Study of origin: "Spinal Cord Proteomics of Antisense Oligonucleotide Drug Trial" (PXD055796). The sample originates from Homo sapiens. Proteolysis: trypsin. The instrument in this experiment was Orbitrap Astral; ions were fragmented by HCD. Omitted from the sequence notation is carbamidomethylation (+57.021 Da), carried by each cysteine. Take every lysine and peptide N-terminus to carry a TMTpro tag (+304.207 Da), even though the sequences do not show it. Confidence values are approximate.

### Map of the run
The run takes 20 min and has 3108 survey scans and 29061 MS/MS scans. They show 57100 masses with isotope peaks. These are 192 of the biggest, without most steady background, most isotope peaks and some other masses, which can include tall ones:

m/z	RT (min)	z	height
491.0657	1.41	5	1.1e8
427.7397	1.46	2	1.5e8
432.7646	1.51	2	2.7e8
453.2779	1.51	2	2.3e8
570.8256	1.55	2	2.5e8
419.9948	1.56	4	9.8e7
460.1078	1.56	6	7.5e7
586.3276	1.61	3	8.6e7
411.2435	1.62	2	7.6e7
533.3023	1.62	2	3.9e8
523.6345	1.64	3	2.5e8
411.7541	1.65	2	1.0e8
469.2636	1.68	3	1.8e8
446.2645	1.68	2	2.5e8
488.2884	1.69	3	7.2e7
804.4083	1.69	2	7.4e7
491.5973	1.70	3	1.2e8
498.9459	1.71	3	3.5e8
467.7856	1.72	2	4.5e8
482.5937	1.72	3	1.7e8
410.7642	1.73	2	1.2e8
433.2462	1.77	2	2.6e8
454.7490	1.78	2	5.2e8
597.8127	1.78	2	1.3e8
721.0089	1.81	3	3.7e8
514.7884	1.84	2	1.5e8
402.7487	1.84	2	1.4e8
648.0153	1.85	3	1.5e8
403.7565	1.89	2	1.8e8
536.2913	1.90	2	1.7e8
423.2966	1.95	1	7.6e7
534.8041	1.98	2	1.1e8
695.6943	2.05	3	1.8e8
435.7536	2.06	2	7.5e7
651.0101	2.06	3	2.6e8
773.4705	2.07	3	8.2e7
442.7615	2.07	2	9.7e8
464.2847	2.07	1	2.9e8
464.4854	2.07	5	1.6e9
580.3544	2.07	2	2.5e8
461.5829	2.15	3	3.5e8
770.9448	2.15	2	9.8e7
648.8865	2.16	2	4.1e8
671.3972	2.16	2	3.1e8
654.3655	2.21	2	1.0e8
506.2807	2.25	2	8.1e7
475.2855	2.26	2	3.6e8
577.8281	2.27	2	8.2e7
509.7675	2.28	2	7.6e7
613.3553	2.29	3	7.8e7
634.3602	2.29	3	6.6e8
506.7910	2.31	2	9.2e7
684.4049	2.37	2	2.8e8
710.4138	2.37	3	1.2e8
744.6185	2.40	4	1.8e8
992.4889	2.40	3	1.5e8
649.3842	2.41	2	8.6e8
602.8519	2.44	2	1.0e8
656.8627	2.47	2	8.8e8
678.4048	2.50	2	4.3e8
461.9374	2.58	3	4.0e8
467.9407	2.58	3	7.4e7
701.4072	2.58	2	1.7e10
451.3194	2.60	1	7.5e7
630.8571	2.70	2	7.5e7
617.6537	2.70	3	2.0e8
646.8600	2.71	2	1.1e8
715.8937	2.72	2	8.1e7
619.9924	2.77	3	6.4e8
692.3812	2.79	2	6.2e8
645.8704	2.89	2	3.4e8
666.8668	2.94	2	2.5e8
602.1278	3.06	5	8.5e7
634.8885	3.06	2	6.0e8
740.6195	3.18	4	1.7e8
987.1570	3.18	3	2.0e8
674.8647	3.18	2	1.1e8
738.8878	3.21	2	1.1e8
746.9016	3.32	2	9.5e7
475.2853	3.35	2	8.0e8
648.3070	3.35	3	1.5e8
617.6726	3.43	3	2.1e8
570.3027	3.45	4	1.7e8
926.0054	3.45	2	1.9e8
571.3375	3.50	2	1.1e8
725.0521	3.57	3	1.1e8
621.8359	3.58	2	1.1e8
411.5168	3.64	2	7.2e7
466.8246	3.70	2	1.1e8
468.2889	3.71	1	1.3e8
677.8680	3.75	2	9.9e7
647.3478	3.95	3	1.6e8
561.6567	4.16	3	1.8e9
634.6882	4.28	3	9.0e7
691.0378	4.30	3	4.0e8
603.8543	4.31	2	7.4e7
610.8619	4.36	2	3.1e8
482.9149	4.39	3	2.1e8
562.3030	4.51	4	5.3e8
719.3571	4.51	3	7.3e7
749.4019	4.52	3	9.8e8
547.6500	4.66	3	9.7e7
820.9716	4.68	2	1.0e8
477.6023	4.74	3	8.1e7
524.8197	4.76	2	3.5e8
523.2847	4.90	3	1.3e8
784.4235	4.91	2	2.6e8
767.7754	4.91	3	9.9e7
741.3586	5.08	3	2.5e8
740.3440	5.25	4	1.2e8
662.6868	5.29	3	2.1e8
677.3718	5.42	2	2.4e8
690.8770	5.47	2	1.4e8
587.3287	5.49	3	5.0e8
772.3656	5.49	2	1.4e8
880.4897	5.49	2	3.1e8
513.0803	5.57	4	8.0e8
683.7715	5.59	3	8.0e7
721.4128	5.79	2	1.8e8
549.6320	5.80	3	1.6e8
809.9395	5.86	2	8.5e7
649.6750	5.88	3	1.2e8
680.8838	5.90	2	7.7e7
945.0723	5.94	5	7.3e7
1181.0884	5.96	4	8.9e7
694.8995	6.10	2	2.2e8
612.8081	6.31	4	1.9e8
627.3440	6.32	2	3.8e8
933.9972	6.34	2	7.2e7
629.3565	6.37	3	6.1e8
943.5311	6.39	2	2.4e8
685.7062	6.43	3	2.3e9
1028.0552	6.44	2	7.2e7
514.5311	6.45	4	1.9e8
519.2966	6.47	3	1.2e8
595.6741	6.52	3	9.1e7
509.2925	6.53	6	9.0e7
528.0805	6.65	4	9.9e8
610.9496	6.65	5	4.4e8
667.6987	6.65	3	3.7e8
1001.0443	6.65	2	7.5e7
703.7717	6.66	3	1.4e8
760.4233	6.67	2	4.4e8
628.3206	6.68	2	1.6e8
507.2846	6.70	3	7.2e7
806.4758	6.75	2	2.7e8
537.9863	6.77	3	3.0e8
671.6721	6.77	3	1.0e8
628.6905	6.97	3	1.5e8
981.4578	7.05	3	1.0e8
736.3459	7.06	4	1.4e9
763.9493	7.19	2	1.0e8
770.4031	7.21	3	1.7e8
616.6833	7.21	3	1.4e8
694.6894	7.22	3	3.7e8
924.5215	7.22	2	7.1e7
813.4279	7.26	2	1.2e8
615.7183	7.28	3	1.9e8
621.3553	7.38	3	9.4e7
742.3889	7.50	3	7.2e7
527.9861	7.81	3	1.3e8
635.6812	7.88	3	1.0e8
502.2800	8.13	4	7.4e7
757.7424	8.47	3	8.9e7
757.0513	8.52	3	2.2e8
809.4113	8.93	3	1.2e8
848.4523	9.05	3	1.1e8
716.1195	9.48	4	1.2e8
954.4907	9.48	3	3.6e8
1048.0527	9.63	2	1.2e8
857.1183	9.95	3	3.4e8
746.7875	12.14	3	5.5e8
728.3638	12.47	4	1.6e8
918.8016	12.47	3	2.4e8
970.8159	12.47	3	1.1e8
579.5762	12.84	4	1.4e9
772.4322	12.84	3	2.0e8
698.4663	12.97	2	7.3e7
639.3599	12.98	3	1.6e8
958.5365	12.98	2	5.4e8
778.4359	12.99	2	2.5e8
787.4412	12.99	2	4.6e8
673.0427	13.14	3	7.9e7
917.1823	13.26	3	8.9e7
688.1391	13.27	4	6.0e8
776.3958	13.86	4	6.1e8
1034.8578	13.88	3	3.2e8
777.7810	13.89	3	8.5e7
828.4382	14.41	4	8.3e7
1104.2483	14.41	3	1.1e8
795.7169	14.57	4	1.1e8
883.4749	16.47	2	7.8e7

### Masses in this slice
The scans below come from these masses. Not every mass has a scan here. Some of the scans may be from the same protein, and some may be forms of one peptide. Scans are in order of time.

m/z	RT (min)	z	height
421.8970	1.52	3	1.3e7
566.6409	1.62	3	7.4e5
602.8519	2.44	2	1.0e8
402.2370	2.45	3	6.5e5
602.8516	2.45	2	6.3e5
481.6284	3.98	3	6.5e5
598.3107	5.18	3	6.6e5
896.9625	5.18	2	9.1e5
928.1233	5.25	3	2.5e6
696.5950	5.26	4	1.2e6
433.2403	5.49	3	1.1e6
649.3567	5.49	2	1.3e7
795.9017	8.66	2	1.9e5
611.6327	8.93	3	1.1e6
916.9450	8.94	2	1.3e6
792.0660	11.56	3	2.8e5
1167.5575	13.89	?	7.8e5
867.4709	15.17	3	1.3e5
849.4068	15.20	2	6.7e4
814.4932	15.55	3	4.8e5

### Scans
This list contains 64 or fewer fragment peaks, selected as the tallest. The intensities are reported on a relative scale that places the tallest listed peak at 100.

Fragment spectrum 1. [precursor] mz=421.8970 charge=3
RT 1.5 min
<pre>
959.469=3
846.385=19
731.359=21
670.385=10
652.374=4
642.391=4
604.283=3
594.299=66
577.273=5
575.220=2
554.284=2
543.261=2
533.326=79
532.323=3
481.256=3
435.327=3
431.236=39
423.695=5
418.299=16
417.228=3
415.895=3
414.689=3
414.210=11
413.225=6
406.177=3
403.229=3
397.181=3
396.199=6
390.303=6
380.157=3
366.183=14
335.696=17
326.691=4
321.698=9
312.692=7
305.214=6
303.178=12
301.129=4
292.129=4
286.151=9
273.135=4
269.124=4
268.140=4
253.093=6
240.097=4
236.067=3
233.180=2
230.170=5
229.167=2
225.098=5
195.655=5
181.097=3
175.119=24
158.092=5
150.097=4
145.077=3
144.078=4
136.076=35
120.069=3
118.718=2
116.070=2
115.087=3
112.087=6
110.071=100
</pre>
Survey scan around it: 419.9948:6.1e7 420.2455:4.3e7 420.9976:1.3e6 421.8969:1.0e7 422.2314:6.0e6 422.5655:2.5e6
Peptide call: IDHYQQR 99%
Peak labels:
<pre>
959.469=3 = none
846.385=19 = y6
731.359=21 = y5
670.385=10 = b3
652.374=4 = b3-H2O
642.391=4 = a3
604.283=3 = none
594.299=66 = y4
577.273=5 = y4-NH3
575.220=2 = none
554.284=2 = none
543.261=2 = none
533.326=79 = b2
532.323=3 = none
481.256=3 = b5 2+
435.327=3 = none
431.236=39 = y3
423.695=5 = y6 2+
418.299=16 = b1
417.228=3 = b4 2+
415.895=3 = parent-H2O 3+
414.689=3 = y6-H2O 2+
414.210=11 = y3-NH3
413.225=6 = y3-H2O
406.177=3 = none
403.229=3 = none
397.181=3 = none
396.199=6 = none
390.303=6 = a1
380.157=3 = none
366.183=14 = y5 2+
335.696=17 = b3 2+
326.691=4 = b3-H2O 2+
321.698=9 = none
312.692=7 = none
305.214=6 = cleaved tag
303.178=12 = y2
301.129=4 = internal HY
292.129=4 = internal YQ
286.151=9 = y2-NH3
273.135=4 = internal HY-CO
269.124=4 = none
268.140=4 = none
253.093=6 = internal DH
240.097=4 = none
236.067=3 = none
233.180=2 = none
230.170=5 = none
229.167=2 = none
225.098=5 = internal DH-CO
195.655=5 = none
181.097=3 = none
175.119=24 = y1
158.092=5 = y1-NH3
150.097=4 = none
145.077=3 = none
144.078=4 = none
136.076=35 = Y immonium
120.069=3 = none
118.718=2 = none
116.070=2 = none
115.087=3 = none
112.087=6 = R-NH3 immonium
110.071=100 = H immonium
</pre>

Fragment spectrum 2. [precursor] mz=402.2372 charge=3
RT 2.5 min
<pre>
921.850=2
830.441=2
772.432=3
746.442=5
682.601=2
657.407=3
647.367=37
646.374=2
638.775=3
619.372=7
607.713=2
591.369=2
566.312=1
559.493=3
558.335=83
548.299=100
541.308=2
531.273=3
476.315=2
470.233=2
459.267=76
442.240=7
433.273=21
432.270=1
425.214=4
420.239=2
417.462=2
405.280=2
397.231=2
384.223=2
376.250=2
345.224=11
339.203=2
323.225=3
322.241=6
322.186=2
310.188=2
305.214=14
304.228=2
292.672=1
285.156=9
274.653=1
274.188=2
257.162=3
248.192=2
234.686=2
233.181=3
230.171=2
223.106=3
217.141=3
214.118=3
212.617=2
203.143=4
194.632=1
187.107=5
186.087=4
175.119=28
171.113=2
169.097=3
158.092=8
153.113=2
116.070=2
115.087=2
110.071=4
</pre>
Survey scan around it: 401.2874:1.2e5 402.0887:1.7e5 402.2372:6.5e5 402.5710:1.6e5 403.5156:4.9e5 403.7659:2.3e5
Peptide call: QDVVNAVR 99%
Peak labels:
<pre>
921.850=2 = none
830.441=2 = none
772.432=3 = y7
746.442=5 = b4
682.601=2 = none
657.407=3 = y6
647.367=37 = b3
646.374=2 = none
638.775=3 = none
619.372=7 = a3
607.713=2 = none
591.369=2 = none
566.312=1 = none
559.493=3 = none
558.335=83 = y5
548.299=100 = b2
541.308=2 = y5-NH3
531.273=3 = b2-NH3
476.315=2 = none
470.233=2 = none
459.267=76 = y4
442.240=7 = y4-NH3
433.273=21 = b1
432.270=1 = none
425.214=4 = none
420.239=2 = none
417.462=2 = none
405.280=2 = a1
397.231=2 = none
384.223=2 = internal VVNA
376.250=2 = none
345.224=11 = y3
339.203=2 = none
323.225=3 = none
322.241=6 = none
322.186=2 = none
310.188=2 = none
305.214=14 = cleaved tag
304.228=2 = none
292.672=1 = none
285.156=9 = internal VNA
274.653=1 = none
274.188=2 = y2
257.162=3 = y2-NH3
248.192=2 = none
234.686=2 = none
233.181=3 = none
230.171=2 = none
223.106=3 = none
217.141=3 = none
214.118=3 = internal VN
212.617=2 = none
203.143=4 = none
194.632=1 = none
187.107=5 = none
186.087=4 = internal NA
175.119=28 = y1
171.113=2 = internal AV
169.097=3 = none
158.092=8 = y1-NH3
153.113=2 = none
116.070=2 = none
115.087=2 = none
110.071=4 = none
</pre>

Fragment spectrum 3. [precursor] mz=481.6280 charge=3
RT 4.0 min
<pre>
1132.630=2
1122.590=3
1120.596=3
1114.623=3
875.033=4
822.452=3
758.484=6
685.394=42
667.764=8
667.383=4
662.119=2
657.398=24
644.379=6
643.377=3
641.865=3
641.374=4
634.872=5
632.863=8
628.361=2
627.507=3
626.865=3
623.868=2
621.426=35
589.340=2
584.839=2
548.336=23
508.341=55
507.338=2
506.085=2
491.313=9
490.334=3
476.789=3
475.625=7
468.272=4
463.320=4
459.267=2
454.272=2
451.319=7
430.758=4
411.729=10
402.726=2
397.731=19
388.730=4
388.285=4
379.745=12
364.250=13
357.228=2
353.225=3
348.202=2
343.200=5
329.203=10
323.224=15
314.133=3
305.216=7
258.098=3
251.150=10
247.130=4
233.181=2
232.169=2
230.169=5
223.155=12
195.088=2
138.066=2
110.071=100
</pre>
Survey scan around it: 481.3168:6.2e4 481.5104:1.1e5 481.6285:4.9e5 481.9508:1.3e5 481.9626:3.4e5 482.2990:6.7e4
Peptide call: SVGHHLGK 99%
Peak labels:
<pre>
1132.630=2 = none
1122.590=3 = none
1120.596=3 = none
1114.623=3 = none
875.033=4 = none
822.452=3 = b5
758.484=6 = y4
685.394=42 = b4
667.764=8 = none
667.383=4 = b4-H2O
662.119=2 = none
657.398=24 = a4
644.379=6 = none
643.377=3 = none
641.865=3 = none
641.374=4 = none
634.872=5 = none
632.863=8 = none
628.361=2 = none
627.507=3 = none
626.865=3 = none
623.868=2 = none
621.426=35 = y3
589.340=2 = none
584.839=2 = none
548.336=23 = b3
508.341=55 = y2
507.338=2 = none
506.085=2 = none
491.313=9 = b2
490.334=3 = y2-H2O
476.789=3 = y6 2+
475.625=7 = parent-H2O 3+
468.272=4 = b6 2+
463.320=4 = a2
459.267=2 = b6-H2O 2+
454.272=2 = none
451.319=7 = y1
430.758=4 = none
411.729=10 = b5 2+
402.726=2 = b5-H2O 2+
397.731=19 = none
388.730=4 = none
388.285=4 = none
379.745=12 = y4 2+
364.250=13 = a1
357.228=2 = none
353.225=3 = none
348.202=2 = none
343.200=5 = b4 2+
329.203=10 = none
323.224=15 = none
314.133=3 = none
305.216=7 = cleaved tag
258.098=3 = none
251.150=10 = internal HL
247.130=4 = none
233.181=2 = none
232.169=2 = none
230.169=5 = none
223.155=12 = internal HL-CO
195.088=2 = internal GH
138.066=2 = none
110.071=100 = H immonium
</pre>

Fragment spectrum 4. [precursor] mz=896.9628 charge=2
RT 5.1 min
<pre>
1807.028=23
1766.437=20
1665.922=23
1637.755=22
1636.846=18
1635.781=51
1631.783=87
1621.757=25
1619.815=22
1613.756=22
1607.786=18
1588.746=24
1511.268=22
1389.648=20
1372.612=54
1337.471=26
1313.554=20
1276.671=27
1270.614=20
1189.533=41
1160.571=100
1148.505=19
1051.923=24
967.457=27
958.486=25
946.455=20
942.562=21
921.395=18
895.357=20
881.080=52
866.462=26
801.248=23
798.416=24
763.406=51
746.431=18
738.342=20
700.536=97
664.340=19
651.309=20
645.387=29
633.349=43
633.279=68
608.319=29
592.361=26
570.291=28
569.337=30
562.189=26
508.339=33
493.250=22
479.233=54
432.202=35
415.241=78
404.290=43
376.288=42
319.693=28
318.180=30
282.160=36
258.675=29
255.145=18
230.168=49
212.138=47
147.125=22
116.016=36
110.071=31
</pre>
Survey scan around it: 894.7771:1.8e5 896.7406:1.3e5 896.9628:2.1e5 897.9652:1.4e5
Peptide call: VNDLTIAESNCPR 99%
Peak labels:
<pre>
1807.028=23 = none
1766.437=20 = none
1665.922=23 = none
1637.755=22 = none
1636.846=18 = none
1635.781=51 = none
1631.783=87 = none
1621.757=25 = none
1619.815=22 = none
1613.756=22 = none
1607.786=18 = none
1588.746=24 = none
1511.268=22 = none
1389.648=20 = y12
1372.612=54 = y12-NH3
1337.471=26 = none
1313.554=20 = none
1276.671=27 = none
1270.614=20 = none
1189.533=41 = none
1160.571=100 = y10
1148.505=19 = none
1051.923=24 = none
967.457=27 = none
958.486=25 = none
946.455=20 = y8
942.562=21 = b6-H2O
921.395=18 = none
895.357=20 = none
881.080=52 = none
866.462=26 = none
801.248=23 = none
798.416=24 = none
763.406=51 = none
746.431=18 = b4
738.342=20 = none
700.536=97 = none
664.340=19 = none
651.309=20 = none
645.387=29 = none
633.349=43 = b3
633.279=68 = y5
608.319=29 = none
592.361=26 = none
570.291=28 = none
569.337=30 = none
562.189=26 = none
508.339=33 = none
493.250=22 = none
479.233=54 = none
432.202=35 = y3
415.241=78 = none
404.290=43 = b1
376.288=42 = a1
319.693=28 = none
318.180=30 = none
282.160=36 = none
258.675=29 = none
255.145=18 = y2-NH3
230.168=49 = none
212.138=47 = none
147.125=22 = none
116.016=36 = none
110.071=31 = none
</pre>

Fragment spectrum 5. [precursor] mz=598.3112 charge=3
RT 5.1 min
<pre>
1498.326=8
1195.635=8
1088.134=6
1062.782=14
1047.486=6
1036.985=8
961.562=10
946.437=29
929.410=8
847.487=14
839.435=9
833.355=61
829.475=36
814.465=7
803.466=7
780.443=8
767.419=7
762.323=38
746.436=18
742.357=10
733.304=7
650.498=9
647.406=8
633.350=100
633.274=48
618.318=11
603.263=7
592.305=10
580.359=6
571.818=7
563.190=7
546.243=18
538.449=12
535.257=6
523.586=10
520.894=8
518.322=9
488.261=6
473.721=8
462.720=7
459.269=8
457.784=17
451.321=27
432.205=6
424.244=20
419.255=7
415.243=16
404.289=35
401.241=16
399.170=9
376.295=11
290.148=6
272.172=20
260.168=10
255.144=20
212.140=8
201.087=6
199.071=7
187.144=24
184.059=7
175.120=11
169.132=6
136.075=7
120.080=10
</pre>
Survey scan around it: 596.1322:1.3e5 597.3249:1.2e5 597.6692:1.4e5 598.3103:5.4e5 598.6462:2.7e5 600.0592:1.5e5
Same neutral mass as scan 4, in a different charge state and at about the same time. Recurring here: scan 4's b1, b3, b4, y3, y5 and y8.
Peptide call: VNDLTIAESNCPR 99%
Peak labels:
<pre>
1498.326=8 = none
1195.635=8 = none
1088.134=6 = none
1062.782=14 = none
1047.486=6 = y9
1036.985=8 = none
961.562=10 = none
946.437=29 = y8
929.410=8 = y8-NH3
847.487=14 = b5
839.435=9 = none
833.355=61 = y7
829.475=36 = b5-H2O
814.465=7 = none
803.466=7 = none
780.443=8 = none
767.419=7 = none
762.323=38 = y6
746.436=18 = b4
742.357=10 = none
733.304=7 = none
650.498=9 = none
647.406=8 = none
633.350=100 = b3
633.274=48 = y5
618.318=11 = none
603.263=7 = none
592.305=10 = parent-H2O 3+
580.359=6 = none
571.818=7 = none
563.190=7 = none
546.243=18 = y4
538.449=12 = none
535.257=6 = none
523.586=10 = none
520.894=8 = none
518.322=9 = b2
488.261=6 = none
473.721=8 = y8 2+
462.720=7 = none
459.269=8 = none
457.784=17 = none
451.321=27 = none
432.205=6 = y3
424.244=20 = none
419.255=7 = none
415.243=16 = none
404.289=35 = b1
401.241=16 = none
399.170=9 = none
376.295=11 = a1
290.148=6 = none
272.172=20 = y2
260.168=10 = none
255.144=20 = y2-NH3
212.140=8 = none
201.087=6 = internal AE
199.071=7 = none
187.144=24 = none
184.059=7 = none
175.120=11 = y1
169.132=6 = none
136.075=7 = none
120.080=10 = none
</pre>

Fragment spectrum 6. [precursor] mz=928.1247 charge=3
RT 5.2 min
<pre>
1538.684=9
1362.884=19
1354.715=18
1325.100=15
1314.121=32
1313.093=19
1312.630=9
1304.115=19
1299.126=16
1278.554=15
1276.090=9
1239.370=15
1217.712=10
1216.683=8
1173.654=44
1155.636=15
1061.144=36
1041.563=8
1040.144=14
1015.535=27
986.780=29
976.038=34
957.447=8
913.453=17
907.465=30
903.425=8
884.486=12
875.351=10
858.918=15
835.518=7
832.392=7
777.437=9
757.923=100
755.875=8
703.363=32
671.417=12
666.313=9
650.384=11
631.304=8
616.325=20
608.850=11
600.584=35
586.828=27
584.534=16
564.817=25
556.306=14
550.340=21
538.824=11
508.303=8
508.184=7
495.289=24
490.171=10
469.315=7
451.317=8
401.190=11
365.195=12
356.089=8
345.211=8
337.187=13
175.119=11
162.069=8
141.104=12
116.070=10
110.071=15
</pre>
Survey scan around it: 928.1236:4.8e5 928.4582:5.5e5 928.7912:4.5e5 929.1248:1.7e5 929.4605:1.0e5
Peptide call: LRDEQLNAPYSCQAEGPCLTR 90%
Peak labels:
<pre>
1538.684=9 = y13
1362.884=19 = none
1354.715=18 = none
1325.100=15 = none
1314.121=32 = none
1313.093=19 = none
1312.630=9 = none
1304.115=19 = none
1299.126=16 = none
1278.554=15 = y11
1276.090=9 = none
1239.370=15 = none
1217.712=10 = none
1216.683=8 = none
1173.654=44 = b7
1155.636=15 = b7-H2O
1061.144=36 = none
1041.563=8 = none
1040.144=14 = none
1015.535=27 = none
986.780=29 = none
976.038=34 = none
957.447=8 = none
913.453=17 = none
907.465=30 = none
903.425=8 = y8
884.486=12 = none
875.351=10 = none
858.918=15 = none
835.518=7 = none
832.392=7 = y7
777.437=9 = none
757.923=100 = none
755.875=8 = none
703.363=32 = y6
671.417=12 = b3-H2O
666.313=9 = none
650.384=11 = none
631.304=8 = none
616.325=20 = none
608.850=11 = none
600.584=35 = none
586.828=27 = none
584.534=16 = none
564.817=25 = none
556.306=14 = none
550.340=21 = none
538.824=11 = none
508.303=8 = none
508.184=7 = none
495.289=24 = none
490.171=10 = none
469.315=7 = none
451.317=8 = none
401.190=11 = none
365.195=12 = none
356.089=8 = none
345.211=8 = b3 2+
337.187=13 = none
175.119=11 = y1
162.069=8 = none
141.104=12 = none
116.070=10 = none
110.071=15 = none
</pre>

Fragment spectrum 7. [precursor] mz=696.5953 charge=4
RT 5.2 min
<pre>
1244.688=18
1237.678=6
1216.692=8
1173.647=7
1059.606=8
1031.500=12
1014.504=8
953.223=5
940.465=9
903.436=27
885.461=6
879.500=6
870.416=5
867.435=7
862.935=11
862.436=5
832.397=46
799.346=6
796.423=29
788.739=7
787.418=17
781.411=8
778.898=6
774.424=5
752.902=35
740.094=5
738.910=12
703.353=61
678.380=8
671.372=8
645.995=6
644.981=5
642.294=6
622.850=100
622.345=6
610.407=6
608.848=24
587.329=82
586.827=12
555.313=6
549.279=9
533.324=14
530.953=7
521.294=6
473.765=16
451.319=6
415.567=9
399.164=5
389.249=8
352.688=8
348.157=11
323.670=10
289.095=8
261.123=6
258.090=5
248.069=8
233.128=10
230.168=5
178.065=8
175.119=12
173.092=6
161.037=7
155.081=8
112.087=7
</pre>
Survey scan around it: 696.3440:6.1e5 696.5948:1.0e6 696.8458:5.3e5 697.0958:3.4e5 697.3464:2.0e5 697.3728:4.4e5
Peptide call: LRDEQLNAPYSCQAEGPCLTR isolated at M+1 98%
Peak labels:
<pre>
1244.688=18 = b8
1237.678=6 = none
1216.692=8 = a8
1173.647=7 = b7
1059.606=8 = b6
1031.500=12 = y9
1014.504=8 = none
953.223=5 = none
940.465=9 = b13 2+
903.436=27 = y8
885.461=6 = none
879.500=6 = none
870.416=5 = none
867.435=7 = b12-H2O 2+
862.935=11 = none
862.436=5 = none
832.397=46 = y7
799.346=6 = none
796.423=29 = b11 2+
788.739=7 = none
787.418=17 = b11-H2O 2+
781.411=8 = none
778.898=6 = none
774.424=5 = none
752.902=35 = b10 2+
740.094=5 = none
738.910=12 = none
703.353=61 = y6
678.380=8 = none
671.372=8 = b9 2+
645.995=6 = none
644.981=5 = none
642.294=6 = none
622.850=100 = b8 2+
622.345=6 = none
610.407=6 = none
608.848=24 = none
587.329=82 = b7 2+
586.827=12 = none
555.313=6 = none
549.279=9 = y4
533.324=14 = none
530.953=7 = none
521.294=6 = b6-H2O 2+
473.765=16 = b5 2+
451.319=6 = none
415.567=9 = none
399.164=5 = none
389.249=8 = y3
352.688=8 = none
348.157=11 = internal PYS
323.670=10 = y5 2+
289.095=8 = internal CQ
261.123=6 = internal PY
258.090=5 = internal PC
248.069=8 = internal SC
233.128=10 = internal PY-CO
230.168=5 = none
178.065=8 = none
175.119=12 = y1
173.092=6 = none
161.037=7 = none
155.081=8 = internal GP
112.087=7 = R-NH3 immonium
</pre>

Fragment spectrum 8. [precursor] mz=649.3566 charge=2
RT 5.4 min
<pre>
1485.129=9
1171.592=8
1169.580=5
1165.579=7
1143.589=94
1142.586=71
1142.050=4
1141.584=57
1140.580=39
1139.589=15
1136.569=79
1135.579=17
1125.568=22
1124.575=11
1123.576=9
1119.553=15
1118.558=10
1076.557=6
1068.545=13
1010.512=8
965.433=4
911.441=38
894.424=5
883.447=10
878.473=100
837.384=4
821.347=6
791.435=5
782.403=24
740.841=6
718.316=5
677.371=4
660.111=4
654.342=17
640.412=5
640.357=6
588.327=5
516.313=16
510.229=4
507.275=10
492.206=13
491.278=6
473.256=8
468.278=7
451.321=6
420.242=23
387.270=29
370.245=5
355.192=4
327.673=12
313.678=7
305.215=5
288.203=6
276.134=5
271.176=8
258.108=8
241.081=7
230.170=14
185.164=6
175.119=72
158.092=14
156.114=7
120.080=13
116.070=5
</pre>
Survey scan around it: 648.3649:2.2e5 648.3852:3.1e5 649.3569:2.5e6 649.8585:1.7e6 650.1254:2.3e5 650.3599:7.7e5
Peptide call: DSFQEVLR 99%
Peak labels:
<pre>
1485.129=9 = none
1171.592=8 = none
1169.580=5 = none
1165.579=7 = none
1143.589=94 = none
1142.586=71 = none
1142.050=4 = none
1141.584=57 = none
1140.580=39 = none
1139.589=15 = none
1136.569=79 = none
1135.579=17 = none
1125.568=22 = none
1124.575=11 = none
1123.576=9 = none
1119.553=15 = none
1118.558=10 = none
1076.557=6 = none
1068.545=13 = none
1010.512=8 = b6
965.433=4 = none
911.441=38 = b5
894.424=5 = b5-NH3
883.447=10 = a5
878.473=100 = y7
837.384=4 = none
821.347=6 = none
791.435=5 = y6
782.403=24 = b4
740.841=6 = none
718.316=5 = none
677.371=4 = none
660.111=4 = none
654.342=17 = b3
640.412=5 = none
640.357=6 = parent-H2O 2+
588.327=5 = none
516.313=16 = y4
510.229=4 = none
507.275=10 = b2
492.206=13 = internal SFQE
491.278=6 = none
473.256=8 = none
468.278=7 = none
451.321=6 = none
420.242=23 = b1
387.270=29 = y3
370.245=5 = y3-NH3
355.192=4 = none
327.673=12 = none
313.678=7 = none
305.215=5 = cleaved tag
288.203=6 = y2
276.134=5 = none
271.176=8 = y2-NH3
258.108=8 = none
241.081=7 = none
230.170=14 = none
185.164=6 = none
175.119=72 = y1
158.092=14 = y1-NH3
156.114=7 = none
120.080=13 = F immonium
116.070=5 = none
</pre>

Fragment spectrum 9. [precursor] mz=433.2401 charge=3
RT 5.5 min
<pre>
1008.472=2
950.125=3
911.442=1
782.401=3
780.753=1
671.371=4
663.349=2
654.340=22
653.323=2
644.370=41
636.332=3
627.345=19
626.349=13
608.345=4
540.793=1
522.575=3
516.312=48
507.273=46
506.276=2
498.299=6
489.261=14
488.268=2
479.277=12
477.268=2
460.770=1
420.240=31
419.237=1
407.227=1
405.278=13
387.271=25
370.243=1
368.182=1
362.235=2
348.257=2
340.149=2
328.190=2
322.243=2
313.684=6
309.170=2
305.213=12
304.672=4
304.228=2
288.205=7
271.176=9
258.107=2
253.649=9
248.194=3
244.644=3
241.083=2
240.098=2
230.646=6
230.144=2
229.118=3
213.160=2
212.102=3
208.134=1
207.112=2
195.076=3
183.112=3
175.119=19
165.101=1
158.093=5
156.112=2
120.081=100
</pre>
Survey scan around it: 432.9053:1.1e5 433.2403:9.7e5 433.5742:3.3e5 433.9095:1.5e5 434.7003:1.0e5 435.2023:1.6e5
The same neutral mass as scan 8, at another charge and at about the same time. Shared peaks include that scan's b2, b3, b4, b5, y1, y2, y3 and y4.
Peptide call: DSFQEVLR 99%
Peak labels:
<pre>
1008.472=2 = none
950.125=3 = none
911.442=1 = b5
782.401=3 = b4
780.753=1 = none
671.371=4 = none
663.349=2 = none
654.340=22 = b3
653.323=2 = none
644.370=41 = y5
636.332=3 = b3-H2O
627.345=19 = y5-NH3
626.349=13 = a3
608.345=4 = none
540.793=1 = none
522.575=3 = none
516.312=48 = y4
507.273=46 = b2
506.276=2 = none
498.299=6 = y4-H2O
489.261=14 = b2-H2O
488.268=2 = none
479.277=12 = a2
477.268=2 = none
460.770=1 = none
420.240=31 = b1
419.237=1 = none
407.227=1 = none
405.278=13 = none
387.271=25 = y3
370.243=1 = y3-NH3
368.182=1 = none
362.235=2 = none
348.257=2 = none
340.149=2 = none
328.190=2 = none
322.243=2 = none
313.684=6 = y5-H2O 2+
309.170=2 = none
305.213=12 = cleaved tag
304.672=4 = none
304.228=2 = none
288.205=7 = y2
271.176=9 = y2-NH3
258.107=2 = internal QE
253.649=9 = none
248.194=3 = none
244.644=3 = none
241.083=2 = none
240.098=2 = internal QE-H2O
230.646=6 = none
230.144=2 = none
229.118=3 = internal EV
213.160=2 = internal VL
212.102=3 = none
208.134=1 = none
207.112=2 = none
195.076=3 = none
183.112=3 = none
175.119=19 = y1
165.101=1 = none
158.093=5 = y1-NH3
156.112=2 = none
120.081=100 = F immonium
</pre>

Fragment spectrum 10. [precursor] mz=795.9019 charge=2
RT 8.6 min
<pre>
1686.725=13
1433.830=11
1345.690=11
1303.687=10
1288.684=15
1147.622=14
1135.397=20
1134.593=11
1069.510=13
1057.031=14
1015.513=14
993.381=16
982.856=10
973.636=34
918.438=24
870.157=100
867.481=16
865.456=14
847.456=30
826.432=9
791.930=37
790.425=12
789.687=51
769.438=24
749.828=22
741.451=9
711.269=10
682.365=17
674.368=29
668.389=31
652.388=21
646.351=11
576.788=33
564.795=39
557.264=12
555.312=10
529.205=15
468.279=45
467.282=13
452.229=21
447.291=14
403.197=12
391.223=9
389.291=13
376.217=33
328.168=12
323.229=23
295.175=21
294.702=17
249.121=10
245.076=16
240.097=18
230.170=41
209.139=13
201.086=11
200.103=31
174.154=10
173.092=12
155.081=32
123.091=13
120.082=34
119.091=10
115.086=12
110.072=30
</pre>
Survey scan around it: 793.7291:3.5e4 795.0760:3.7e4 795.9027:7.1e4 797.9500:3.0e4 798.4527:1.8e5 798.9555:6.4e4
Peptide call: YSLTFEEAQQA 35%
Peak labels:
<pre>
1686.725=13 = none
1433.830=11 = none
1345.690=11 = none
1303.687=10 = none
1288.684=15 = none
1147.622=14 = none
1135.397=20 = none
1134.593=11 = none
1069.510=13 = none
1057.031=14 = none
1015.513=14 = none
993.381=16 = none
982.856=10 = none
973.636=34 = none
918.438=24 = none
870.157=100 = none
867.481=16 = none
865.456=14 = none
847.456=30 = none
826.432=9 = none
791.930=37 = none
790.425=12 = none
789.687=51 = none
769.438=24 = b4
749.828=22 = none
741.451=9 = a4
711.269=10 = none
682.365=17 = none
674.368=29 = none
668.389=31 = b3
652.388=21 = none
646.351=11 = none
576.788=33 = none
564.795=39 = none
557.264=12 = none
555.312=10 = b2
529.205=15 = none
468.279=45 = b1
467.282=13 = none
452.229=21 = none
447.291=14 = none
403.197=12 = none
391.223=9 = none
389.291=13 = none
376.217=33 = none
328.168=12 = none
323.229=23 = none
295.175=21 = none
294.702=17 = none
249.121=10 = none
245.076=16 = none
240.097=18 = none
230.170=41 = none
209.139=13 = none
201.086=11 = y2-NH3
200.103=31 = y2-H2O
174.154=10 = none
173.092=12 = none
155.081=32 = none
123.091=13 = none
120.082=34 = F immonium
119.091=10 = none
115.086=12 = none
110.072=30 = none
</pre>

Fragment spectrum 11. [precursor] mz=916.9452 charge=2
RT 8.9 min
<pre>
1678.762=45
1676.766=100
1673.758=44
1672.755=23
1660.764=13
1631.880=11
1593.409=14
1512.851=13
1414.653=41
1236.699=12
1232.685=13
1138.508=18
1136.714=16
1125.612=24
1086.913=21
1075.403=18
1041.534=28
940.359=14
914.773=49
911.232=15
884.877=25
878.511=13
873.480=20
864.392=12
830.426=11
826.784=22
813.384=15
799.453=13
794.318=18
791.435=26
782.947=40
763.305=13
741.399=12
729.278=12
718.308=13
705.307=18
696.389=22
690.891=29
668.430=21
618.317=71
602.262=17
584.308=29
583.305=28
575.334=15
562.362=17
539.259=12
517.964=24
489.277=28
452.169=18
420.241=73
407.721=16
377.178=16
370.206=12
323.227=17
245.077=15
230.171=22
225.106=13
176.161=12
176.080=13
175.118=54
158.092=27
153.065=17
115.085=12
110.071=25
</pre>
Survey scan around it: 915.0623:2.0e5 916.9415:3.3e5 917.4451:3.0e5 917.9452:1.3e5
Peptide call: DYILCMDESNLR 99%
Peak labels:
<pre>
1678.762=45 = none
1676.766=100 = none
1673.758=44 = none
1672.755=23 = none
1660.764=13 = none
1631.880=11 = none
1593.409=14 = none
1512.851=13 = none
1414.653=41 = none
1236.699=12 = none
1232.685=13 = none
1138.508=18 = none
1136.714=16 = none
1125.612=24 = none
1086.913=21 = none
1075.403=18 = none
1041.534=28 = none
940.359=14 = none
914.773=49 = none
911.232=15 = none
884.877=25 = none
878.511=13 = none
873.480=20 = none
864.392=12 = y7
830.426=11 = none
826.784=22 = none
813.384=15 = none
799.453=13 = none
794.318=18 = none
791.435=26 = none
782.947=40 = none
763.305=13 = none
741.399=12 = none
729.278=12 = none
718.308=13 = none
705.307=18 = none
696.389=22 = b3
690.891=29 = none
668.430=21 = none
618.317=71 = y5
602.262=17 = none
584.308=29 = none
583.305=28 = b2
575.334=15 = none
562.362=17 = none
539.259=12 = none
517.964=24 = none
489.277=28 = y4
452.169=18 = none
420.241=73 = b1
407.721=16 = none
377.178=16 = none
370.206=12 = none
323.227=17 = none
245.077=15 = none
230.171=22 = none
225.106=13 = none
176.161=12 = none
176.080=13 = none
175.118=54 = y1
158.092=27 = y1-NH3
153.065=17 = none
115.085=12 = none
110.071=25 = none
</pre>

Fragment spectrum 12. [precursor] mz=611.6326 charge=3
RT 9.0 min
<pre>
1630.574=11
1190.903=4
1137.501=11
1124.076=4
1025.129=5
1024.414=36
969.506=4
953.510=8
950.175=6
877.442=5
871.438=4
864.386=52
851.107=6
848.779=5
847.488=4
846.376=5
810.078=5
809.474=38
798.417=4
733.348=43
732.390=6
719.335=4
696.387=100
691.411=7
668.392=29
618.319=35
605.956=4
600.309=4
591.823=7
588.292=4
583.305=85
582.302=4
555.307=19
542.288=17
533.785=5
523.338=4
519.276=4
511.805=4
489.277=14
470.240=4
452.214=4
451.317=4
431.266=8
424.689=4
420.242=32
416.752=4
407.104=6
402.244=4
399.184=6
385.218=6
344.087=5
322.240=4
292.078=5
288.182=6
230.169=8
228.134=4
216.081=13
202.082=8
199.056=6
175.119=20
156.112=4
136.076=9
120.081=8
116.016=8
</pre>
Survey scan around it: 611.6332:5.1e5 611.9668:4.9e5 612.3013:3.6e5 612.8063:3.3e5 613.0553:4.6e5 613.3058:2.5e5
The same neutral mass as scan 11, in a different charge state and at about the same time. Recurring here: scan 11's b1, b2, b3, y1, y4, y5 and y7.
Peptide call: DYILCMDESNLR 99%
Peak labels:
<pre>
1630.574=11 = none
1190.903=4 = none
1137.501=11 = y9
1124.076=4 = none
1025.129=5 = none
1024.414=36 = y8
969.506=4 = b5
953.510=8 = none
950.175=6 = none
877.442=5 = none
871.438=4 = none
864.386=52 = y7
851.107=6 = none
848.779=5 = none
847.488=4 = none
846.376=5 = y7-H2O
810.078=5 = none
809.474=38 = b4
798.417=4 = none
733.348=43 = y6
732.390=6 = none
719.335=4 = none
696.387=100 = b3
691.411=7 = none
668.392=29 = a3
618.319=35 = y5
605.956=4 = parent-NH3 3+
600.309=4 = y5-H2O
591.823=7 = none
588.292=4 = none
583.305=85 = b2
582.302=4 = none
555.307=19 = a2
542.288=17 = none
533.785=5 = none
523.338=4 = none
519.276=4 = none
511.805=4 = none
489.277=14 = y4
470.240=4 = none
452.214=4 = none
451.317=4 = none
431.266=8 = none
424.689=4 = none
420.242=32 = b1
416.752=4 = none
407.104=6 = internal CMD
402.244=4 = y3
399.184=6 = none
385.218=6 = y3-NH3
344.087=5 = none
322.240=4 = none
292.078=5 = internal CM
288.182=6 = none
230.169=8 = none
228.134=4 = internal NL
216.081=13 = none
202.082=8 = internal SN
199.056=6 = none
175.119=20 = y1
156.112=4 = none
136.076=9 = Y immonium
120.081=8 = none
116.016=8 = none
</pre>

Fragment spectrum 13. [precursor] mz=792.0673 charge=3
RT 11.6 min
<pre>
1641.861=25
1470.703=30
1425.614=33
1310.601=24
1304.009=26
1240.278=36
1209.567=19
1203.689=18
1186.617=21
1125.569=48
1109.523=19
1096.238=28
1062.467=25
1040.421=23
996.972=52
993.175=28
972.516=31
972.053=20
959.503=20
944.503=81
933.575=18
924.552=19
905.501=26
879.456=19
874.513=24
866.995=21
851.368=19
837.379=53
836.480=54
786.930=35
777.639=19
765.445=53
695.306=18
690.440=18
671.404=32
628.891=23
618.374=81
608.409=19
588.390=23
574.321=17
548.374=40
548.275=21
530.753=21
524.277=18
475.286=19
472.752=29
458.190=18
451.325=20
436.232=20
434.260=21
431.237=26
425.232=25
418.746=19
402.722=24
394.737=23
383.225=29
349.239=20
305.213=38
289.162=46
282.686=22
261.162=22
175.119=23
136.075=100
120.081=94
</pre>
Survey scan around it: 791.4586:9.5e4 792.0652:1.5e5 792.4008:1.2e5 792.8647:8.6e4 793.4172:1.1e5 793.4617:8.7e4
Peptide call: ELAFALDTSEGVNQDTFGR 99%
Peak labels:
<pre>
1641.861=25 = none
1470.703=30 = none
1425.614=33 = y13
1310.601=24 = y12
1304.009=26 = none
1240.278=36 = none
1209.567=19 = y11
1203.689=18 = none
1186.617=21 = none
1125.569=48 = none
1109.523=19 = none
1096.238=28 = none
1062.467=25 = none
1040.421=23 = none
996.972=52 = none
993.175=28 = none
972.516=31 = none
972.053=20 = none
959.503=20 = none
944.503=81 = none
933.575=18 = none
924.552=19 = none
905.501=26 = none
879.456=19 = none
874.513=24 = none
866.995=21 = none
851.368=19 = none
837.379=53 = y7
836.480=54 = b5
786.930=35 = none
777.639=19 = none
765.445=53 = b4
695.306=18 = none
690.440=18 = none
671.404=32 = none
628.891=23 = none
618.374=81 = b3
608.409=19 = none
588.390=23 = none
574.321=17 = none
548.374=40 = none
548.275=21 = none
530.753=21 = none
524.277=18 = none
475.286=19 = none
472.752=29 = none
458.190=18 = none
451.325=20 = none
436.232=20 = none
434.260=21 = b1
431.237=26 = none
425.232=25 = none
418.746=19 = none
402.722=24 = none
394.737=23 = none
383.225=29 = none
349.239=20 = none
305.213=38 = cleaved tag
289.162=46 = none
282.686=22 = none
261.162=22 = none
175.119=23 = y1
136.075=100 = none
120.081=94 = F immonium
</pre>

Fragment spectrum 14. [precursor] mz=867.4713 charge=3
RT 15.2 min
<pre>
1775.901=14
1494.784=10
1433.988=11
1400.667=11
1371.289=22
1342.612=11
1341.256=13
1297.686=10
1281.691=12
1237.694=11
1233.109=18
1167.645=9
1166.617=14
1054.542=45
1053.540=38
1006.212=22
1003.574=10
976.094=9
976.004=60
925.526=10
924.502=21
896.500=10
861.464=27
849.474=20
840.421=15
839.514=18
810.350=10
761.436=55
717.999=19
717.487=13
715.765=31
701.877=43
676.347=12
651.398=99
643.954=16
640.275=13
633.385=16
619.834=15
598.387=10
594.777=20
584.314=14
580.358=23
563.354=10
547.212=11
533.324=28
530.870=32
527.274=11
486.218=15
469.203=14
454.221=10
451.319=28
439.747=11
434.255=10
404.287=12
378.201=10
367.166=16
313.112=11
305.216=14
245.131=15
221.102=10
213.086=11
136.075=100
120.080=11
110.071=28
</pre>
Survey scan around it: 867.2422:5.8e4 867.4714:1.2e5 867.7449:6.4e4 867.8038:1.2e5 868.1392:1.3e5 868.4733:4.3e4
Peptide call: LDLDYELAEQLDNIAEK 99%
Peak labels:
<pre>
1775.901=14 = none
1494.784=10 = none
1433.988=11 = none
1400.667=11 = none
1371.289=22 = none
1342.612=11 = none
1341.256=13 = none
1297.686=10 = none
1281.691=12 = none
1237.694=11 = none
1233.109=18 = none
1167.645=9 = none
1166.617=14 = b7
1054.542=45 = b6 isotope
1053.540=38 = b6
1006.212=22 = none
1003.574=10 = none
976.094=9 = none
976.004=60 = none
925.526=10 = none
924.502=21 = b5
896.500=10 = a5
861.464=27 = parent-H2O 3+
849.474=20 = none
840.421=15 = none
839.514=18 = none
810.350=10 = none
761.436=55 = b4
717.999=19 = none
717.487=13 = none
715.765=31 = none
701.877=43 = none
676.347=12 = none
651.398=99 = y3
643.954=16 = none
640.275=13 = none
633.385=16 = y3-H2O
619.834=15 = none
598.387=10 = none
594.777=20 = none
584.314=14 = none
580.358=23 = y2
563.354=10 = none
547.212=11 = none
533.324=28 = b2
530.870=32 = none
527.274=11 = none
486.218=15 = internal EQLD
469.203=14 = none
454.221=10 = none
451.319=28 = y1
439.747=11 = none
434.255=10 = none
404.287=12 = none
378.201=10 = none
367.166=16 = none
313.112=11 = none
305.216=14 = cleaved tag
245.131=15 = none
221.102=10 = none
213.086=11 = none
136.075=100 = Y immonium
120.080=11 = none
110.071=28 = none
</pre>

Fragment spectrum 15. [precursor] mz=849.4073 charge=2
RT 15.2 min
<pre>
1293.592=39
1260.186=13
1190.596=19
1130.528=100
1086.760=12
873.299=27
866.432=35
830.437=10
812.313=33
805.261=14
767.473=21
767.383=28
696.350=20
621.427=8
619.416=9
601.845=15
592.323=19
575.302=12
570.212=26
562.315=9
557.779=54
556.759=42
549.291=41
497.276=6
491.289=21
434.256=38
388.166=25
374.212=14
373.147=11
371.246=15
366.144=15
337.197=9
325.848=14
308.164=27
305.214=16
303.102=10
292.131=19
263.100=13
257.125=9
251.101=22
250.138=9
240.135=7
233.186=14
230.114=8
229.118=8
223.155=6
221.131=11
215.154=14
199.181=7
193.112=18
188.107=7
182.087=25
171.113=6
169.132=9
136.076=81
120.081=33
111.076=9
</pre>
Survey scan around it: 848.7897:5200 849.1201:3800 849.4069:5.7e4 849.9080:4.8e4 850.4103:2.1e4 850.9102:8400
Peptide call: EDFATFDYILC 99%
Peak labels:
<pre>
1293.592=39 = b8
1260.186=13 = none
1190.596=19 = none
1130.528=100 = b7
1086.760=12 = none
873.299=27 = none
866.432=35 = none
830.437=10 = none
812.313=33 = none
805.261=14 = none
767.473=21 = none
767.383=28 = b4
696.350=20 = b3
621.427=8 = none
619.416=9 = none
601.845=15 = none
592.323=19 = none
575.302=12 = none
570.212=26 = none
562.315=9 = none
557.779=54 = none
556.759=42 = none
549.291=41 = none
497.276=6 = none
491.289=21 = none
434.256=38 = b1
388.166=25 = none
374.212=14 = none
373.147=11 = none
371.246=15 = none
366.144=15 = none
337.197=9 = none
325.848=14 = none
308.164=27 = none
305.214=16 = cleaved tag
303.102=10 = none
292.131=19 = y2
263.100=13 = none
257.125=9 = none
251.101=22 = none
250.138=9 = none
240.135=7 = none
233.186=14 = none
230.114=8 = none
229.118=8 = none
223.155=6 = none
221.131=11 = none
215.154=14 = none
199.181=7 = none
193.112=18 = none
188.107=7 = none
182.087=25 = none
171.113=6 = none
169.132=9 = none
136.076=81 = Y immonium
120.081=33 = F immonium
111.076=9 = none
</pre>

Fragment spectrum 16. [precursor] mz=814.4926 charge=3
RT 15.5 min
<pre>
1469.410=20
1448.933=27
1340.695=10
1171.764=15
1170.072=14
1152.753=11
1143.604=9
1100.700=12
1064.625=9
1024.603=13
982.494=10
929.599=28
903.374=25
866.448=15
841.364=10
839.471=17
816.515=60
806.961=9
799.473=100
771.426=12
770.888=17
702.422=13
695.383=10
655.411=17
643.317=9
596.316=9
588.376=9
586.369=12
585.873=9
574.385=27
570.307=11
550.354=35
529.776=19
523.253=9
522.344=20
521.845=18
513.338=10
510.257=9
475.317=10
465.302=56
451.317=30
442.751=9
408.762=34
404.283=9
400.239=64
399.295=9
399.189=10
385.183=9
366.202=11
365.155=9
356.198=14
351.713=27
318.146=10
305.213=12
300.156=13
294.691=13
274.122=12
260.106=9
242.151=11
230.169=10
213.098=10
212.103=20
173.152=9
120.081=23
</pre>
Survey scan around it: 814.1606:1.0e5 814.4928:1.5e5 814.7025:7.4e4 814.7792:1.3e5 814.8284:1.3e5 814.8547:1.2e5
Peptide call: VAVLEILGAVCLVPGGHK isolated at M+1 99%
Peak labels:
<pre>
1469.410=20 = none
1448.933=27 = none
1340.695=10 = none
1171.764=15 = none
1170.072=14 = none
1152.753=11 = none
1143.604=9 = none
1100.700=12 = none
1064.625=9 = none
1024.603=13 = none
982.494=10 = none
929.599=28 = b6
903.374=25 = none
866.448=15 = none
841.364=10 = none
839.471=17 = none
816.515=60 = b5
806.961=9 = none
799.473=100 = y5
771.426=12 = none
770.888=17 = none
702.422=13 = y4
695.383=10 = none
655.411=17 = none
643.317=9 = none
596.316=9 = none
588.376=9 = y2
586.369=12 = none
585.873=9 = none
574.385=27 = b3
570.307=11 = none
550.354=35 = none
529.776=19 = none
523.253=9 = none
522.344=20 = none
521.845=18 = none
513.338=10 = none
510.257=9 = none
475.317=10 = b2
465.302=56 = none
451.317=30 = y1
442.751=9 = none
408.762=34 = none
404.283=9 = b1
400.239=64 = y5 2+
399.295=9 = none
399.189=10 = none
385.183=9 = none
366.202=11 = none
365.155=9 = none
356.198=14 = none
351.713=27 = y4 2+
318.146=10 = none
305.213=12 = cleaved tag
300.156=13 = none
294.691=13 = y2 2+
274.122=12 = none
260.106=9 = none
242.151=11 = internal LGA
230.169=10 = none
213.098=10 = none
212.103=20 = internal PGG
173.152=9 = none
120.081=23 = none
</pre>

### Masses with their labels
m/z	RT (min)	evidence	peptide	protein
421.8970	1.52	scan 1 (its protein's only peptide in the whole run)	IDHYQQR	DAAM2 (rests on one peptide)
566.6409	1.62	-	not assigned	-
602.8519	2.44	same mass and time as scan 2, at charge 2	QDVVNAVR	COL6A3
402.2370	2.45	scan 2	QDVVNAVR	COL6A3
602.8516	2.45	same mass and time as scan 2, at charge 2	QDVVNAVR	COL6A3
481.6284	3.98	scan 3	SVGHHLGK	NQO1
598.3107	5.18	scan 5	VNDLTIAESNCPR	COL6A3
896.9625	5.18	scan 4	VNDLTIAESNCPR	COL6A3
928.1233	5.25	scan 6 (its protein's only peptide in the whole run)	LRDEQLNAPYSCQAEGPCLTR	TARS3 (rests on one peptide)
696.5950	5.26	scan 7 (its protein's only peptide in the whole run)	LRDEQLNAPYSCQAEGPCLTR isolated at M+1	TARS3 (rests on one peptide)
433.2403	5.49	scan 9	DSFQEVLR	COL6A3
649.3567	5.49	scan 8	DSFQEVLR	COL6A3
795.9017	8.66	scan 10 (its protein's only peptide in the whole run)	YSLTFEEAQQA (only a guess)	ACAN, if the peptide is right (rests on one peptide)
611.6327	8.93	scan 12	DYILCMDESNLR	ACP1
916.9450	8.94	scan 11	DYILCMDESNLR	ACP1
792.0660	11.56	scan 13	ELAFALDTSEGVNQDTFGR	COL6A3
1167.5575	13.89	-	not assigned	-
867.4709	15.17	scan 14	LDLDYELAEQLDNIAEK	COL6A3
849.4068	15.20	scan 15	EDFATFDYILC	ACP1
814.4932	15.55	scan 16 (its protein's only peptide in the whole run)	VAVLEILGAVCLVPGGHK isolated at M+1	DAAM2 (or a close relative) (rests on one peptide)

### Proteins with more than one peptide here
- Scans 1 and 16: 2 peptides of Disheveled-associated activator of morphogenesis 2 (DAAM2, Q86T65). These scans cover residues 217-234 and 752-758 of its 1068 residues. 1 of the peptides could also come from a close relative.
- Scans 2, 4, 5, 8, 9, 13 and 14: 5 peptides of Collagen alpha-3(VI) chain (COL6A3, P12111). These scans cover residues 1089-1096, 1653-1660, 2011-2027, 2402-2420 and 2429-2441 of its 3177 residues.
- Scans 11, 12 and 15: 2 peptides of Low molecular weight phosphotyrosine protein phosphatase (ACP1, P24666). These scans cover residues 81-98 of its 158 residues.